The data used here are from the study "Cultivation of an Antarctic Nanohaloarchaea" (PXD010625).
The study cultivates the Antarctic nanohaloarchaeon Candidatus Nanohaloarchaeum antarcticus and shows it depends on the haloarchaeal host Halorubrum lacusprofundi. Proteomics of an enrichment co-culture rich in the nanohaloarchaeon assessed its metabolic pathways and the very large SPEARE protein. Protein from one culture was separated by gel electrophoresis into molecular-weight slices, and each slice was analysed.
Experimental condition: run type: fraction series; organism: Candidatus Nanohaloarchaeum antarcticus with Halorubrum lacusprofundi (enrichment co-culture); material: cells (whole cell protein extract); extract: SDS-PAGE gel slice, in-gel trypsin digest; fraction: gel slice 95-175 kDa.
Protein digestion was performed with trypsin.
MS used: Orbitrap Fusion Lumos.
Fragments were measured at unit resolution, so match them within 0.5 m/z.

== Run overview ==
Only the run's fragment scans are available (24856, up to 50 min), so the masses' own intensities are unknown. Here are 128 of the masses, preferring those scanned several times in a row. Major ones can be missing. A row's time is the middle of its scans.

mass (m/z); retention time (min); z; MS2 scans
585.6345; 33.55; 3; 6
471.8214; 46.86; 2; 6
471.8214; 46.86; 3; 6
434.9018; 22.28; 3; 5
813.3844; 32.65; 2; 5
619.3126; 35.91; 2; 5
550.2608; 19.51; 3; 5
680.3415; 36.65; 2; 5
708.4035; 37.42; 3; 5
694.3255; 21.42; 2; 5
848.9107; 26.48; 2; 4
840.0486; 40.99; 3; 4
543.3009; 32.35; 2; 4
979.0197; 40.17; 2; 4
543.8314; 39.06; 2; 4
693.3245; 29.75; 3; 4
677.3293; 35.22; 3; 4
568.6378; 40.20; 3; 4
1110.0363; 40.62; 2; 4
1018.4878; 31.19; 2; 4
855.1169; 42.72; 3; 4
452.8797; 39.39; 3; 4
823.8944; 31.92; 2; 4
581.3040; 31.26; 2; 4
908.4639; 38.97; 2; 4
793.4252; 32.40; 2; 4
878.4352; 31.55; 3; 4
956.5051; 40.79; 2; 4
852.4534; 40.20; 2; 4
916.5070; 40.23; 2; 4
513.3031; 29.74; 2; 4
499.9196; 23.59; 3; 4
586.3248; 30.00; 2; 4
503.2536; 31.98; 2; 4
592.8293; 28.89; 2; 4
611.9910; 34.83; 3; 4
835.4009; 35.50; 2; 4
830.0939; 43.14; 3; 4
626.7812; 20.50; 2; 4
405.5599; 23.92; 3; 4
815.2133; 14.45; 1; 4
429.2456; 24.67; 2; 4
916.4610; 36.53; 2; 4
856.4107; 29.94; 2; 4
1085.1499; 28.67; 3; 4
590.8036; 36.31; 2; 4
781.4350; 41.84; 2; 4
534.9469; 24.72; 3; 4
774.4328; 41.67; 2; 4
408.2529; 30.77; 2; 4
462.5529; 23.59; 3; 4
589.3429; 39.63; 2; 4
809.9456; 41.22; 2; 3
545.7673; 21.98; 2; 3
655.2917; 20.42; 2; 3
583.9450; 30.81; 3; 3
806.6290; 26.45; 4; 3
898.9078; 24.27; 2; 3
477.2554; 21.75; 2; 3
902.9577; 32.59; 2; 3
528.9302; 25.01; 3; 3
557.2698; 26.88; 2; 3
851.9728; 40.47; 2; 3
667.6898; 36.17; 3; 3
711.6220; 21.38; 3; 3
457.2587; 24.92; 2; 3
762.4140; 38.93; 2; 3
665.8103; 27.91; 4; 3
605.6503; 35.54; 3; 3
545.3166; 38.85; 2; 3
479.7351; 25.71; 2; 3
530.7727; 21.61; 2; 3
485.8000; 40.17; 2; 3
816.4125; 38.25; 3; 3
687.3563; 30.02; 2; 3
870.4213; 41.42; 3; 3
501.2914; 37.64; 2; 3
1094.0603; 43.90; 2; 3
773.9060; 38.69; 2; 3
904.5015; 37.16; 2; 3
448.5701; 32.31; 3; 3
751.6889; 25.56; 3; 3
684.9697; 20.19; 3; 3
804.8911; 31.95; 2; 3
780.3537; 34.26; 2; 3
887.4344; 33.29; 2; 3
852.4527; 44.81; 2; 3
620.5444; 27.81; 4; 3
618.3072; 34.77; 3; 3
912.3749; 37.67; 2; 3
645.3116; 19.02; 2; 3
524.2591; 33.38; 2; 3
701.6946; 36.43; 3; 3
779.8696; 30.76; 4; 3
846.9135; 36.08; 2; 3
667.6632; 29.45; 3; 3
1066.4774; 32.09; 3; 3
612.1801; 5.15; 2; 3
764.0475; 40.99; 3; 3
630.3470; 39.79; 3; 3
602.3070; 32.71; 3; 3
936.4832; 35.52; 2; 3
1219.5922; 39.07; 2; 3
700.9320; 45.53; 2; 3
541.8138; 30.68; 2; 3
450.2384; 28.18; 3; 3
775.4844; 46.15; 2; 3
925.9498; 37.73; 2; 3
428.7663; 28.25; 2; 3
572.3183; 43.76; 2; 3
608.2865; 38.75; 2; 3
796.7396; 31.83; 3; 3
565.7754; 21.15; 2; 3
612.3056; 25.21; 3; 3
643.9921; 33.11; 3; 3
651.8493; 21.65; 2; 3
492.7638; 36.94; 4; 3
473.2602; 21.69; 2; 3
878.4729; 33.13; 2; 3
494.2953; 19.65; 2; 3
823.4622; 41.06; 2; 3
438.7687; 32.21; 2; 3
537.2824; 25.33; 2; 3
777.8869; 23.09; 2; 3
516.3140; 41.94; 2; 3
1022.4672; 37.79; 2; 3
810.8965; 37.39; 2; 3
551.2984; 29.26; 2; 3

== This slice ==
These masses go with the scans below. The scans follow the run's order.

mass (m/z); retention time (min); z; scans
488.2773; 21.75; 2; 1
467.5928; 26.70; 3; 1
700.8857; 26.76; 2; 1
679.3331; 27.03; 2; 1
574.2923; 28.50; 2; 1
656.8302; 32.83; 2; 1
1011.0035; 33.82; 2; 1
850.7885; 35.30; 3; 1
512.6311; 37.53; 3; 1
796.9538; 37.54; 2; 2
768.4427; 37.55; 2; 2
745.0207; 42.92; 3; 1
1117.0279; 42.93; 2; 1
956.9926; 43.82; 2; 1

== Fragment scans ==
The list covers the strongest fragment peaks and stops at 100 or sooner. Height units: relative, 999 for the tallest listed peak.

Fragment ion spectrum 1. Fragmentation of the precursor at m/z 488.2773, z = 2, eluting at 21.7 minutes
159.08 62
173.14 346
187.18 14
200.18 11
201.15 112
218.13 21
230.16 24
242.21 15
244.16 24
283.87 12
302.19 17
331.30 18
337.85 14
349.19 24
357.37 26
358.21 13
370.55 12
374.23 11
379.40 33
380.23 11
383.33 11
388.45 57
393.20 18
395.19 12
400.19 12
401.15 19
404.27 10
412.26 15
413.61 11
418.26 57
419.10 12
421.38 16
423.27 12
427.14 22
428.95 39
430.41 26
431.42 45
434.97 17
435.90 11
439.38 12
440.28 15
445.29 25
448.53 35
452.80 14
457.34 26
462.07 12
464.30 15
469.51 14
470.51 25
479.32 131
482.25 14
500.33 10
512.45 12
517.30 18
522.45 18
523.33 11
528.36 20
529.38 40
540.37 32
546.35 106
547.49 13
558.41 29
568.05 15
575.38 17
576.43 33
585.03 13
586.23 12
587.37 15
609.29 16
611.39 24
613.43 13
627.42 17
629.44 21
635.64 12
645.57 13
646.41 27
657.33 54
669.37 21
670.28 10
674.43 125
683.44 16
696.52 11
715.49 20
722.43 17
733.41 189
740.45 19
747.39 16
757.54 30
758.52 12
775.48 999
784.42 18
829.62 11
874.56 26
Candidates:
* TVTQQSLAK [confident]
Fragment ions: 218.13 is y2 | 418.26 is y4 | 546.35 is y5 | 674.43 is y6 | 775.48 is y7 | 388.45 is y7++ | 874.56 is y8 | 201.15 is b2 | 430.41 is b4 | 558.41 is b5 | 528.36 is y5-H2O | 529.38 is y5-NH3 | 657.33 is y6-NH3 | 757.54 is y7-H2O | 540.37 is b5-H2O | 173.14 is a2 | 479.32 is precursor-H2O++ | 419.10 is y4 iso1 | 547.49 is y5 iso1

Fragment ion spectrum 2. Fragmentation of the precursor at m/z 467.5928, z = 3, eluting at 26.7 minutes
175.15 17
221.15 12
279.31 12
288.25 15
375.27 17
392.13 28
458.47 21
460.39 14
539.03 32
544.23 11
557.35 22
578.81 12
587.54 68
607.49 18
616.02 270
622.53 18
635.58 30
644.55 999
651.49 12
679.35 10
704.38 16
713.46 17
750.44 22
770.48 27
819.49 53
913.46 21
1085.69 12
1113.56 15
Candidates:
* IGGPTRPAFETVR [confident]
Fragment ions: 175.15 is y1 | 375.27 is y3 | 819.49 is y7 | 539.03 is y9++ | 587.54 is y10++ | 392.13 is y10+++ | 616.02 is y11++ | 644.55 is y12++ | 750.44 is b8 | 635.58 is y12-H2O++

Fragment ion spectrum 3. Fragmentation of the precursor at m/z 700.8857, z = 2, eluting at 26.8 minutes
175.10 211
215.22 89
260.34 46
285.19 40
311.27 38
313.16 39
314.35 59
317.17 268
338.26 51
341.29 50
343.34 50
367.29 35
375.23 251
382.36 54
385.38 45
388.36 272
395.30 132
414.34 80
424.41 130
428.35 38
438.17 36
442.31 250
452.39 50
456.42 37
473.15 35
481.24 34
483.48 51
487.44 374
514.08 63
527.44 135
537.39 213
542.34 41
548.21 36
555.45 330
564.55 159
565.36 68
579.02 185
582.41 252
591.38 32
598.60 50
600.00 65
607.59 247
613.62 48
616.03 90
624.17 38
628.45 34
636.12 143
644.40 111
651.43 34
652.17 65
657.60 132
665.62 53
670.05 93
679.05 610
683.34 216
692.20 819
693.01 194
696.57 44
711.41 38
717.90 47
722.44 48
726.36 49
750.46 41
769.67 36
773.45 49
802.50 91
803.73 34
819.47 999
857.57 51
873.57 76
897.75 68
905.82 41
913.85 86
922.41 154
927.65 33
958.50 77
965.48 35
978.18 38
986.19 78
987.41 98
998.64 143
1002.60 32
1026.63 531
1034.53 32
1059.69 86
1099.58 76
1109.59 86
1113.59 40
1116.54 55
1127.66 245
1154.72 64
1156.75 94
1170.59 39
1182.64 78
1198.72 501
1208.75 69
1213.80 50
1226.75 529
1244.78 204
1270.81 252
Same neutral mass as scan 2, in a different charge state and at about the same time. Shared peaks include that scan's b8, y1, y3, y7, y11++ and y12++.
Candidates:
* IGGPTRPAFETVR [confident]
Fragment ions: 175.10 is y1 | 375.23 is y3 | 651.43 is y5 | 819.47 is y7 | 616.03 is y11++ | 644.40 is y12++ | 582.41 is b6 | 750.46 is b8 | 1026.63 is b10 | 1127.66 is b11 | 1226.75 is b12 | 802.50 is y7-NH3 | 1059.69 is y9-NH3 | 1156.75 is y10-NH3 | 1109.59 is b11-H2O | 555.45 is b11-H2O++ | 1208.75 is b12-H2O | 998.64 is a10 | 1198.72 is a12 | 692.20 is precursor-H2O++

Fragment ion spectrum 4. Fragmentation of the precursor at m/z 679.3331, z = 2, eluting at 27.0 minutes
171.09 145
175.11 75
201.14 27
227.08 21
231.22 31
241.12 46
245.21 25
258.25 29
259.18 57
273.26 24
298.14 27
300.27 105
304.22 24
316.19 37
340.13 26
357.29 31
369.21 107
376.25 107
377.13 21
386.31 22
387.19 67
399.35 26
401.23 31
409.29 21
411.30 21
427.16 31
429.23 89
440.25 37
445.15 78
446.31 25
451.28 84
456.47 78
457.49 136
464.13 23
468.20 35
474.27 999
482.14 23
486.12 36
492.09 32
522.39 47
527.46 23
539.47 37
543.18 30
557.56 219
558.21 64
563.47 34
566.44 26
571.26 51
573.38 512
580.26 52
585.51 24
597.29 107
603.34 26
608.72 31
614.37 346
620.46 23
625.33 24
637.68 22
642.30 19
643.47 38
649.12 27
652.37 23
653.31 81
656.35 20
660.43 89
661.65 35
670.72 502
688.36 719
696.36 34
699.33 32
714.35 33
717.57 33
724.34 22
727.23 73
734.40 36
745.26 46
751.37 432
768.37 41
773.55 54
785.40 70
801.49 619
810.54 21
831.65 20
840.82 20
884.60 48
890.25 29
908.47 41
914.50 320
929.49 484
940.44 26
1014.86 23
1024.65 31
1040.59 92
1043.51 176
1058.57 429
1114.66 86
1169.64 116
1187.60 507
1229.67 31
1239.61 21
Candidates:
* AVEEQLDVPSDR [confident]
Fragment ions: 175.11 is y1 | 474.27 is y4 | 573.38 is y5 | 688.36 is y6 | 801.49 is y7 | 929.49 is y8 | 1058.57 is y9 | 1187.60 is y10 | 171.09 is b2 | 300.27 is b3 | 429.23 is b4 | 785.40 is b7 | 884.60 is b8 | 273.26 is y2-NH3 | 1169.64 is y10-H2O | 411.30 is b4-H2O | 652.37 is b6-H2O | 653.31 is b6-NH3 | 768.37 is b7-NH3 | 1040.59 is y9-H2O or a10 | 670.72 is precursor-H2O++

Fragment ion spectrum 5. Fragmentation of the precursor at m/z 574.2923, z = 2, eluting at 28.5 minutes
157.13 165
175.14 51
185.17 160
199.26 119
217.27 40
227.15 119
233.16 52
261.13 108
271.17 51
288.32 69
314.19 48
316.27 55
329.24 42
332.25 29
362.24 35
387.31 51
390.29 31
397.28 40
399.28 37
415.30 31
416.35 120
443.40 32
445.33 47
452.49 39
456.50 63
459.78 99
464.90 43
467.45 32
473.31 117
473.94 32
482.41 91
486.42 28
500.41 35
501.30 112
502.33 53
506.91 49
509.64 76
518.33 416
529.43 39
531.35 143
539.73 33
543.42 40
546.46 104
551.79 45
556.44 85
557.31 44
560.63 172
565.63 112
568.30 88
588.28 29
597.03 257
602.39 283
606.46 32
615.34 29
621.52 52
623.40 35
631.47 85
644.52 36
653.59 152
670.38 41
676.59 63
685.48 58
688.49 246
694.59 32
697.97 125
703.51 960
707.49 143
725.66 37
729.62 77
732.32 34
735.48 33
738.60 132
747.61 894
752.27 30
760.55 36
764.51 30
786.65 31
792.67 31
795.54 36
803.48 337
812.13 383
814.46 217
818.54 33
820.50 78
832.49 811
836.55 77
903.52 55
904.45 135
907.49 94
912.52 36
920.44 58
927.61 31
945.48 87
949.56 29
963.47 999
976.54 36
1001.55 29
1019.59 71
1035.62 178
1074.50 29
Candidates:
* ALMETADQLR [confident]
Fragment ions: 175.14 is y1 | 416.35 is y3 | 531.35 is y4 | 602.39 is y5 | 703.51 is y6 | 832.49 is y7 | 963.47 is y8 | 482.41 is y8++ | 185.17 is b2 | 316.27 is b3 | 445.33 is b4 | 546.46 is b5 | 732.32 is b7 | 399.28 is y3-NH3 | 685.48 is y6-H2O | 814.46 is y7-H2O | 473.31 is y8-H2O++ | 518.33 is a5 | 157.13 is y1-H2O or a2 | 945.48 is y8-H2O or a9 | 565.63 is precursor-H2O++

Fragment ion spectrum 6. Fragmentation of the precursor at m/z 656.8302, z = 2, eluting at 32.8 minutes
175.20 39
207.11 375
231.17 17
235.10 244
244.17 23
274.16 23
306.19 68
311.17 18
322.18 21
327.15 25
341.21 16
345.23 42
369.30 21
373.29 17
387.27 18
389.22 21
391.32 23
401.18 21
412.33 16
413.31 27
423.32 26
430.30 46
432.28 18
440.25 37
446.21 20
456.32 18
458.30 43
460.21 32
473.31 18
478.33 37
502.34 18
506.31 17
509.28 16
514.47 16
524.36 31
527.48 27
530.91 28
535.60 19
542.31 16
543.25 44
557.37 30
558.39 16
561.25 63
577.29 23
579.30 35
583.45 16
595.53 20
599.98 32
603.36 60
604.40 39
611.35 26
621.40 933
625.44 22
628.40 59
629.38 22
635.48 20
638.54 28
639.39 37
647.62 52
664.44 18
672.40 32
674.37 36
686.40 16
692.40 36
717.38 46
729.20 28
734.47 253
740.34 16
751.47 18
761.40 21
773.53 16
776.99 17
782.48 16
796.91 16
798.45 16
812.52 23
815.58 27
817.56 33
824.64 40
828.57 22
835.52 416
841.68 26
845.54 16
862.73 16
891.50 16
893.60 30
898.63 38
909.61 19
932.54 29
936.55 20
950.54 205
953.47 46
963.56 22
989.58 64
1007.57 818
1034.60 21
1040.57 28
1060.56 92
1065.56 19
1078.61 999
Candidates:
* SFAGDTLPTTFR [confident]
Fragment ions: 175.20 is y1 | 322.18 is y2 | 423.32 is y3 | 524.36 is y4 | 621.40 is y5 | 734.47 is y6 | 835.52 is y7 | 950.54 is y8 | 1007.57 is y9 | 1078.61 is y10 | 235.10 is b2 | 306.19 is b3 | 478.33 is b5 | 579.30 is b6 | 692.40 is b7 | 603.36 is y5-H2O | 817.56 is y7-H2O | 932.54 is y8-H2O | 989.58 is y9-H2O | 1060.56 is y10-H2O | 345.23 is b4-H2O | 460.21 is b5-H2O | 561.25 is b6-H2O | 674.37 is b7-H2O | 207.11 is a2 | 761.40 is a8 | 963.56 is a10

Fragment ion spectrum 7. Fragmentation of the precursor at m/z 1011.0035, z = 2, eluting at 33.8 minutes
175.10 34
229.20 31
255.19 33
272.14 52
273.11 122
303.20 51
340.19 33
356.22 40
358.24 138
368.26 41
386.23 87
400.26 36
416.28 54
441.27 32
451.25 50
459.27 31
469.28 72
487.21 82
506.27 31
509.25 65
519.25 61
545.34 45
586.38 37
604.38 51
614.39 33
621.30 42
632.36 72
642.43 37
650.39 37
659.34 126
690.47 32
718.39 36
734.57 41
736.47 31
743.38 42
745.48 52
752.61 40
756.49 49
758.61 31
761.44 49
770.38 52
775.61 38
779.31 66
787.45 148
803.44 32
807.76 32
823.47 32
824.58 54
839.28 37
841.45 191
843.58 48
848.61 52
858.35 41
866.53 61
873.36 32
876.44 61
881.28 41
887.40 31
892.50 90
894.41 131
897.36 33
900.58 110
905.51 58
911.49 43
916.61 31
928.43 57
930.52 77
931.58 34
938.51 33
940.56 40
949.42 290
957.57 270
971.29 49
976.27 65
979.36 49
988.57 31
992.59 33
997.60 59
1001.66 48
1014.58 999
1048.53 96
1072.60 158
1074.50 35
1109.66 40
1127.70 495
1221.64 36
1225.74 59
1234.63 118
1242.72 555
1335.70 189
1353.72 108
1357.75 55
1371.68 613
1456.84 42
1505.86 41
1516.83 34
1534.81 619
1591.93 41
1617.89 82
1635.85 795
Candidates:
* TGGGITYEDIGGLQNEIQR [confident]
Fragment ions: 175.10 is y1 | 303.20 is y2 | 416.28 is y3 | 545.34 is y4 | 659.34 is y5 | 787.45 is y6 | 900.58 is y7 | 957.57 is y8 | 1014.58 is y9 | 1127.70 is y10 | 1242.72 is y11 | 1371.68 is y12 | 1534.81 is y13 | 1635.85 is y14 | 273.11 is b4 | 386.23 is b5 | 487.21 is b6 | 650.39 is b7 | 779.31 is b8 | 894.41 is b9 | 1234.63 is b13 | 642.43 is y5-NH3 | 770.38 is y6-NH3 | 940.56 is y8-NH3 | 997.60 is y9-NH3 | 1109.66 is y10-H2O | 1225.74 is y11-NH3 | 1353.72 is y12-H2O | 1516.83 is y13-H2O | 1617.89 is y14-H2O | 255.19 is b4-H2O | 368.26 is b5-H2O | 469.28 is b6-H2O | 632.36 is b7-H2O | 761.44 is b8-H2O | 876.44 is b9-H2O | 358.24 is a5 | 459.27 is a6

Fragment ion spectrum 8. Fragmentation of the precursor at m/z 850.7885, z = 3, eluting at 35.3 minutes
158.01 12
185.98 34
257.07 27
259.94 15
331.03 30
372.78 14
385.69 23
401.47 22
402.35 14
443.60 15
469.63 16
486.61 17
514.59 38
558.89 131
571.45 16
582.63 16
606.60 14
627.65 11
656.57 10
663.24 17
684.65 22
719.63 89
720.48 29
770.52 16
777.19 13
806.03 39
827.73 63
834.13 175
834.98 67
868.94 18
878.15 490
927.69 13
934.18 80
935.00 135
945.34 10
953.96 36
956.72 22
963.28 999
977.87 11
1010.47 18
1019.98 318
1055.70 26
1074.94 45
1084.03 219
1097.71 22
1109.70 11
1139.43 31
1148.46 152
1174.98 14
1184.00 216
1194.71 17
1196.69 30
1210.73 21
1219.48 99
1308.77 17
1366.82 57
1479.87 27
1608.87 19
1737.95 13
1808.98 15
Candidates:
* IAAEELGLSGGDIIRVEGPDGAAIAR [confident]
Fragment ions: 385.69 is y8++ | 956.72 is y10 | 1055.70 is y11 | 719.63 is y14++ | 834.13 is y17++ | 934.18 is y19++ | 1084.03 is y22++ | 1148.46 is y23++ | 1184.00 is y24++ | 1219.48 is y25++

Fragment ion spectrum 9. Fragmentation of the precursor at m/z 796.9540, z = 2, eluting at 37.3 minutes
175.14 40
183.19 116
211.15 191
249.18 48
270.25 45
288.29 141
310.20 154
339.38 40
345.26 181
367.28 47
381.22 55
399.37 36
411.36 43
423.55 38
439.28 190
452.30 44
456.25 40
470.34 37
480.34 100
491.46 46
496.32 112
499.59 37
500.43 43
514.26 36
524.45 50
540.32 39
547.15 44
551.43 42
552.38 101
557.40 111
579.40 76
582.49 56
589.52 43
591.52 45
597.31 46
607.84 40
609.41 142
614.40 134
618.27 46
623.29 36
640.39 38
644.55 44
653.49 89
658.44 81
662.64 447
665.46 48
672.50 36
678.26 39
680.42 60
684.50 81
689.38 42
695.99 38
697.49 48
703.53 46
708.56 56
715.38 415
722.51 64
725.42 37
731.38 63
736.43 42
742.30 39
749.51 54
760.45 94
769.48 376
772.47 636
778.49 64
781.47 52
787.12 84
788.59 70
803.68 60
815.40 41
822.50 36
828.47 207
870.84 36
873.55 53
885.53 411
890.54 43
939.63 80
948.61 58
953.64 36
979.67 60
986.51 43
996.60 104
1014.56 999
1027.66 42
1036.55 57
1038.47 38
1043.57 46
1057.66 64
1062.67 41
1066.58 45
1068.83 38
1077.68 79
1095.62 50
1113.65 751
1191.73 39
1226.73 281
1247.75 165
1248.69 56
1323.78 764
Candidates:
* LGVPLVEIGTGPD(cam)IR [leaning]
Fragment ions: 175.14 is y1 | 288.29 is y2 | 557.40 is y4 | 614.40 is y5 | 715.38 is y6 | 772.47 is y7 | 885.53 is y8 | 1014.56 is y9 | 1113.65 is y10 | 1226.73 is y11 | 1323.78 is y12 | 662.64 is y12++ | 367.28 is b4 | 480.34 is b5 | 579.40 is b6 | 708.56 is b7 | 979.67 is b10 | 540.32 is y4-NH3 | 597.31 is y5-NH3 | 697.49 is y6-H2O | 996.60 is y9-H2O | 1095.62 is y10-H2O | 653.49 is y12-H2O++ | 339.38 is a4 | 452.30 is a5 | 551.43 is a6

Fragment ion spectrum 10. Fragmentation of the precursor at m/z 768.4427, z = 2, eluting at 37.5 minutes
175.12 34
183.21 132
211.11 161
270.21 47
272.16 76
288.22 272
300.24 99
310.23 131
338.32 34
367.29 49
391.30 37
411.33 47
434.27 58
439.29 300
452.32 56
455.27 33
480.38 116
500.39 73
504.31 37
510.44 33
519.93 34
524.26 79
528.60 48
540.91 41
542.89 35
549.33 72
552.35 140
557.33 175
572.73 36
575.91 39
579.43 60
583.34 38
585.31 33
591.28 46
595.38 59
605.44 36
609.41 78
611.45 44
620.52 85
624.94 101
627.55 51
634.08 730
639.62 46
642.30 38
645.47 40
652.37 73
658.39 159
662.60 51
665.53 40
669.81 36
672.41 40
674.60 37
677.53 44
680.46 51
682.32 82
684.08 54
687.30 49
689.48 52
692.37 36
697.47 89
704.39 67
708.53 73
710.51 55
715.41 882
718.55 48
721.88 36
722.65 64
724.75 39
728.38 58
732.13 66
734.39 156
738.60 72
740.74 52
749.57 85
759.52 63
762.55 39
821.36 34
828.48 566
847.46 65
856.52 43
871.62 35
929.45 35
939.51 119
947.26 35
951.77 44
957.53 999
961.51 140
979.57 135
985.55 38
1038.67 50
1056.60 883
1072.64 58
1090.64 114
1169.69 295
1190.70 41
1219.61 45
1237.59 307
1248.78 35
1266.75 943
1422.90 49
Candidates:
* LGVPLVEIGTGPDIR [confident]
Fragment ions: 175.12 is y1 | 288.22 is y2 | 500.39 is y4 | 557.33 is y5 | 658.39 is y6 | 715.41 is y7 | 828.48 is y8 | 957.53 is y9 | 1056.60 is y10 | 1169.69 is y11 | 1266.75 is y12 | 634.08 is y12++ | 1422.90 is y14 | 367.29 is b4 | 480.38 is b5 | 579.43 is b6 | 708.53 is b7 | 979.57 is b10 | 697.47 is y7-H2O | 939.51 is y9-H2O | 1038.67 is y10-H2O | 624.94 is y12-H2O++ | 961.51 is b10-H2O | 452.32 is a5 | 680.46 is a7

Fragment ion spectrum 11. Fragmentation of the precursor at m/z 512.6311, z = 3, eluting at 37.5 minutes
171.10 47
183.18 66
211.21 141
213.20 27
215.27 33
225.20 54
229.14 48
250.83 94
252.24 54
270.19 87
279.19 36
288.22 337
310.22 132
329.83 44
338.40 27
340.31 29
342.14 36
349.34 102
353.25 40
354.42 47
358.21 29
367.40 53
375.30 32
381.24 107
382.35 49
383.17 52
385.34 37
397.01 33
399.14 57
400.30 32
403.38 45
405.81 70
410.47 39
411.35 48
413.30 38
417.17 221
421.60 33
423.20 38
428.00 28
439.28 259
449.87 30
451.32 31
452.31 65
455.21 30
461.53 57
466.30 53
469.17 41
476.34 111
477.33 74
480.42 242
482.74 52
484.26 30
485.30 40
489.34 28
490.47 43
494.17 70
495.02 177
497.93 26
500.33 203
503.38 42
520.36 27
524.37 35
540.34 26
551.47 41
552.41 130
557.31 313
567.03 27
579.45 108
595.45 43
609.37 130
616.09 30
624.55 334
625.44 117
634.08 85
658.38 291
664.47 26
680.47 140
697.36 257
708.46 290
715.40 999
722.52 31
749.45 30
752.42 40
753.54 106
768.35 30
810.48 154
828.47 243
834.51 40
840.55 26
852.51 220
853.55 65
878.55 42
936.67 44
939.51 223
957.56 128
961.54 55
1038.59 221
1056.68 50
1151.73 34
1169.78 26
The same neutral mass as scan 10, at another charge and at about the same time. The peaks in common include that scan's y5, y6, y7, y8, y9, y10, y11 and y12++.
Candidates:
* LGVPLVEIGTGPDIR [confident]
Fragment ions: 288.22 is y2 | 500.33 is y4 | 250.83 is y4++ | 557.31 is y5 | 658.38 is y6 | 715.40 is y7 | 358.21 is y7++ | 828.47 is y8 | 957.56 is y9 | 1056.68 is y10 | 1169.78 is y11 | 634.08 is y12++ | 171.10 is b2 | 270.19 is b3 | 367.40 is b4 | 480.42 is b5 | 579.45 is b6 | 708.46 is b7 | 878.55 is b9 | 624.55 is b13++ | 540.34 is y5-NH3 | 697.36 is y7-H2O | 810.48 is y8-H2O | 939.51 is y9-H2O | 1038.59 is y10-H2O | 252.24 is b3-H2O | 349.34 is y7-H2O++ or b4-H2O

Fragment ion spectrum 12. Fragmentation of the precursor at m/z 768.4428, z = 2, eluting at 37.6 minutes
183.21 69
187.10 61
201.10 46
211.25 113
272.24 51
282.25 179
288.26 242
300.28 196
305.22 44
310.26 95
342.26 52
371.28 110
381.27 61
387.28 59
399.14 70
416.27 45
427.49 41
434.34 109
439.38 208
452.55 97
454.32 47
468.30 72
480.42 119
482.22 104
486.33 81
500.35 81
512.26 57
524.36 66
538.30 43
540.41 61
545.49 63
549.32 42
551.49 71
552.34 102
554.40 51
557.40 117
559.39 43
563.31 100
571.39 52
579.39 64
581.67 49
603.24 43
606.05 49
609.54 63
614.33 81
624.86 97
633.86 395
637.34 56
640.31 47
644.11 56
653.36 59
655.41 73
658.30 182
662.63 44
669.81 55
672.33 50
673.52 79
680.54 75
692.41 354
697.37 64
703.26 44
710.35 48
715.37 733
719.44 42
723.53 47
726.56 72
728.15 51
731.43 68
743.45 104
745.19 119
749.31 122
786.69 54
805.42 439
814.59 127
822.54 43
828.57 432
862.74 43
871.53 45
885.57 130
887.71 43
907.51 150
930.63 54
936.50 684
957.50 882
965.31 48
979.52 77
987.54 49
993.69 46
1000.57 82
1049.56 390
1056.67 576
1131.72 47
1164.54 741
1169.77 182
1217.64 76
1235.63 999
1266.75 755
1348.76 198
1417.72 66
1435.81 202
The same precursor as scan 10 and at about the same time. Recurring here: scan 10's y6, y7, y8, y9, y10, y11, y12 and y12++.
Candidates:
* LGVPLVEIGTGPDIR [confident]
Fragment ions: 288.26 is y2 | 500.35 is y4 | 557.40 is y5 | 658.30 is y6 | 715.37 is y7 | 828.57 is y8 | 957.50 is y9 | 1056.67 is y10 | 1169.77 is y11 | 1266.75 is y12 | 633.86 is y12++ | 480.42 is b5 | 579.39 is b6 | 979.52 is b10 | 482.22 is y4-H2O | 540.41 is y5-NH3 | 640.31 is y6-H2O | 697.37 is y7-H2O | 1348.76 is y13-NH3 | 452.55 is a5 | 551.49 is a6

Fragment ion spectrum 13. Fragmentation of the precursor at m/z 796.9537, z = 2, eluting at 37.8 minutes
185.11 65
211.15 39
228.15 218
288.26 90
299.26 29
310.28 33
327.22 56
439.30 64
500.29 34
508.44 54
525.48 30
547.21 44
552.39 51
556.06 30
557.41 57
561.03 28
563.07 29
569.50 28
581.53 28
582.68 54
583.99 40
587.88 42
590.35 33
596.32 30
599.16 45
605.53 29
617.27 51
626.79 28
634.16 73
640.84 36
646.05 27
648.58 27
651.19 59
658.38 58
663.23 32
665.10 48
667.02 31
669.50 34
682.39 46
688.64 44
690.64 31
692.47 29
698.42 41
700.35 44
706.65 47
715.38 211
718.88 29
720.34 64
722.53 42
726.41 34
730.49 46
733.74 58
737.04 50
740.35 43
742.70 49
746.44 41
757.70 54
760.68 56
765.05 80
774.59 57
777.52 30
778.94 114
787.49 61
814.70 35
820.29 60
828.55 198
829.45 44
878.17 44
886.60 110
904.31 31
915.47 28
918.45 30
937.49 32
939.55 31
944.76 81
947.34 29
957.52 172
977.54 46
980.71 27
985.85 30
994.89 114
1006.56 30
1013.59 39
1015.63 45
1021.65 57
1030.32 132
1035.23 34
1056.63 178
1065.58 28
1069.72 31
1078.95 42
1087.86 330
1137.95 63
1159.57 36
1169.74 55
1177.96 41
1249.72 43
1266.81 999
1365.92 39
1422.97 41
Against scan 11, the neutral mass is about 57.02 Da heavier. Shared peaks include that scan's y4, y5, y6, y7, y8, y9, y10 and y11. Shifted by that mass: that scan's b2 to 228.15, b3 to 327.22.
Candidates:
* (cam)-LGVPLVEIGTGPDIR [leaning]
Fragment ions: 288.26 is y2 | 500.29 is y4 | 557.41 is y5 | 658.38 is y6 | 715.38 is y7 | 828.55 is y8 | 957.52 is y9 | 1056.63 is y10 | 1169.74 is y11 | 1266.81 is y12 | 228.15 is b2 | 327.22 is b3 | 698.42 is y7-NH3 | 939.55 is y9-H2O | 1249.72 is y12-NH3 | 299.26 is a3 | 829.45 is y8 iso1

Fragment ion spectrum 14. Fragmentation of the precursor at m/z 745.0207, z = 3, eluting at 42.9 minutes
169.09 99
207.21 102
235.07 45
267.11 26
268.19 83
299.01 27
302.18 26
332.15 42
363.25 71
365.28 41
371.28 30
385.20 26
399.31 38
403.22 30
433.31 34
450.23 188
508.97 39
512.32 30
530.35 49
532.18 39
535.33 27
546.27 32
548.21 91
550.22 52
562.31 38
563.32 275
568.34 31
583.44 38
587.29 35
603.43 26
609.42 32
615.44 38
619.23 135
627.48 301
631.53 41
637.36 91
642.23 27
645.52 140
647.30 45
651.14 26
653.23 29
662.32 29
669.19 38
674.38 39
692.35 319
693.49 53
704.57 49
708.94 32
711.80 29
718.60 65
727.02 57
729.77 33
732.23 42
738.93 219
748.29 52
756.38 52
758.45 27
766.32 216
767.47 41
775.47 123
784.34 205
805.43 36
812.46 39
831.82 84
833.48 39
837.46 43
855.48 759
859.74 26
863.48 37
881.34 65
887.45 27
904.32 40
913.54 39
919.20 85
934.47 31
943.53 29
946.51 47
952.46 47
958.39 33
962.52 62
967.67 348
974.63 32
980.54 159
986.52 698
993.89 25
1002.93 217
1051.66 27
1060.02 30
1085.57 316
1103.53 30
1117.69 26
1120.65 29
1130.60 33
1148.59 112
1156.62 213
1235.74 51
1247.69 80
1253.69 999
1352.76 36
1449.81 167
Candidates:
* SFTDDAFPVPAVMYELSSTR [confident]
Fragment ions: 363.25 is y3 | 450.23 is y4 | 563.32 is y5 | 692.35 is y6 | 855.48 is y7 | 986.52 is y8 | 1085.57 is y9 | 1156.62 is y10 | 1253.69 is y11 | 627.48 is y11++ | 1352.76 is y12 | 1449.81 is y13 | 235.07 is b2 | 637.36 is b6 | 784.34 is b7 | 881.34 is b8 | 980.54 is b9 | 1148.59 is b11 | 1247.69 is b12 | 674.38 is y6-H2O | 837.46 is y7-H2O | 548.21 is b5-H2O | 619.23 is b6-H2O | 766.32 is b7-H2O | 863.48 is b8-H2O | 962.52 is b9-H2O | 1130.60 is b11-H2O | 207.21 is a2 | 693.49 is y6 iso1 | 767.47 is b7-H2O iso1

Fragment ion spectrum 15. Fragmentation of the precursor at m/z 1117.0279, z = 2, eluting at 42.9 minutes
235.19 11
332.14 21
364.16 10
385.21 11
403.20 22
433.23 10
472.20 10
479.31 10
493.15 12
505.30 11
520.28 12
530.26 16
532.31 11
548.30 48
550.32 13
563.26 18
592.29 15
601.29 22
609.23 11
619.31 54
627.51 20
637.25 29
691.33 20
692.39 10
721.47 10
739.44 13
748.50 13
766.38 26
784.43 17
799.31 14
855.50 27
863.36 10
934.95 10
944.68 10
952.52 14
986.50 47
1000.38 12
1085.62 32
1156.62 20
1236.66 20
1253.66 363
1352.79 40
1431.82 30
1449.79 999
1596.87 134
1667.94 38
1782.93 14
Same neutral mass as scan 14, at another charge and at about the same time. The peaks in common include scan 14's y7, y8, y9, y10, y11, y11++, y12 and y13.
Candidates:
* SFTDDAFPVPAVMYELSSTR [confident]
Fragment ions: 855.50 is y7 | 986.50 is y8 | 1085.62 is y9 | 1156.62 is y10 | 1253.66 is y11 | 627.51 is y11++ | 1352.79 is y12 | 1449.79 is y13 | 1596.87 is y14 | 1667.94 is y15 | 235.19 is b2 | 637.25 is b6 | 1431.82 is y13-H2O | 548.30 is b5-H2O | 619.31 is b6-H2O | 766.38 is b7-H2O | 863.36 is b8-H2O

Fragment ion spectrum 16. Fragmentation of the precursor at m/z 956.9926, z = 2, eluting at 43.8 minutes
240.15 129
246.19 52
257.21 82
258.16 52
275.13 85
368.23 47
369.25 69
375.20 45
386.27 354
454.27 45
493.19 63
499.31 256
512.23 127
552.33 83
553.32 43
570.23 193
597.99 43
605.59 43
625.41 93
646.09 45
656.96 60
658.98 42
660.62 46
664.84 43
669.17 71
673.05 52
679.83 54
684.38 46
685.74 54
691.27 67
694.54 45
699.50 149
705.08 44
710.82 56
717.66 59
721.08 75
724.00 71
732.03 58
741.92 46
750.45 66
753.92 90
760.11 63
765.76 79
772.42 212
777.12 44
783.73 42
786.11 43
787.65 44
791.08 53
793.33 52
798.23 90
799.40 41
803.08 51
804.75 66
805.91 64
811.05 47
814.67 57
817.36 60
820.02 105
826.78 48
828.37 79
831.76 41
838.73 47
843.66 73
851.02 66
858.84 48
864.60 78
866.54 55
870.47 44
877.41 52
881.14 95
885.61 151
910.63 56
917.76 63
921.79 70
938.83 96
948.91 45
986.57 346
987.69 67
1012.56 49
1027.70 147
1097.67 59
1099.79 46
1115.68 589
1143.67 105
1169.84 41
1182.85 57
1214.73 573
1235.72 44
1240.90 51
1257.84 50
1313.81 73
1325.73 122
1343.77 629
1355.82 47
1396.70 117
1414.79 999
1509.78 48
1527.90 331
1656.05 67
Candidates:
* (ac)-SQQLAEVETLFLHEAR [confident]
Fragment ions: 246.19 is y2 | 375.20 is y3 | 512.23 is y4 | 625.41 is y5 | 772.42 is y6 | 885.61 is y7 | 986.57 is y8 | 1115.68 is y9 | 1214.73 is y10 | 1343.77 is y11 | 1414.79 is y12 | 1527.90 is y13 | 1656.05 is y14 | 258.16 is b2 | 386.27 is b3 | 499.31 is b4 | 570.23 is b5 | 699.50 is b6 | 1097.67 is y9-H2O | 1325.73 is y11-H2O | 1396.70 is y12-H2O | 1509.78 is y13-H2O | 240.15 is b2-H2O | 368.23 is b3-H2O | 369.25 is b3-NH3 | 552.33 is b5-H2O | 987.69 is y8 iso1

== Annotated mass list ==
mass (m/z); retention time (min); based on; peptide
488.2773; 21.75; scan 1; TVTQQSLAK
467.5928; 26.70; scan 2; IGGPTRPAFETVR
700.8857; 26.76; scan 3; IGGPTRPAFETVR
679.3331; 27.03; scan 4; AVEEQLDVPSDR
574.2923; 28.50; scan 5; ALMETADQLR
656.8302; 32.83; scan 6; SFAGDTLPTTFR
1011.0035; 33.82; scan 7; TGGGITYEDIGGLQNEIQR
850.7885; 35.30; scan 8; IAAEELGLSGGDIIRVEGPDGAAIAR
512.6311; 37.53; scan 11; LGVPLVEIGTGPDIR
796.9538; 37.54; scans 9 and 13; (cam)-LGVPLVEIGTGPDIR (uncertain)
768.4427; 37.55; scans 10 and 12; LGVPLVEIGTGPDIR
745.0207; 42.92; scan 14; SFTDDAFPVPAVMYELSSTR
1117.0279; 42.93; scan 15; SFTDDAFPVPAVMYELSSTR
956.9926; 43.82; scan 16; (ac)-SQQLAEVETLFLHEAR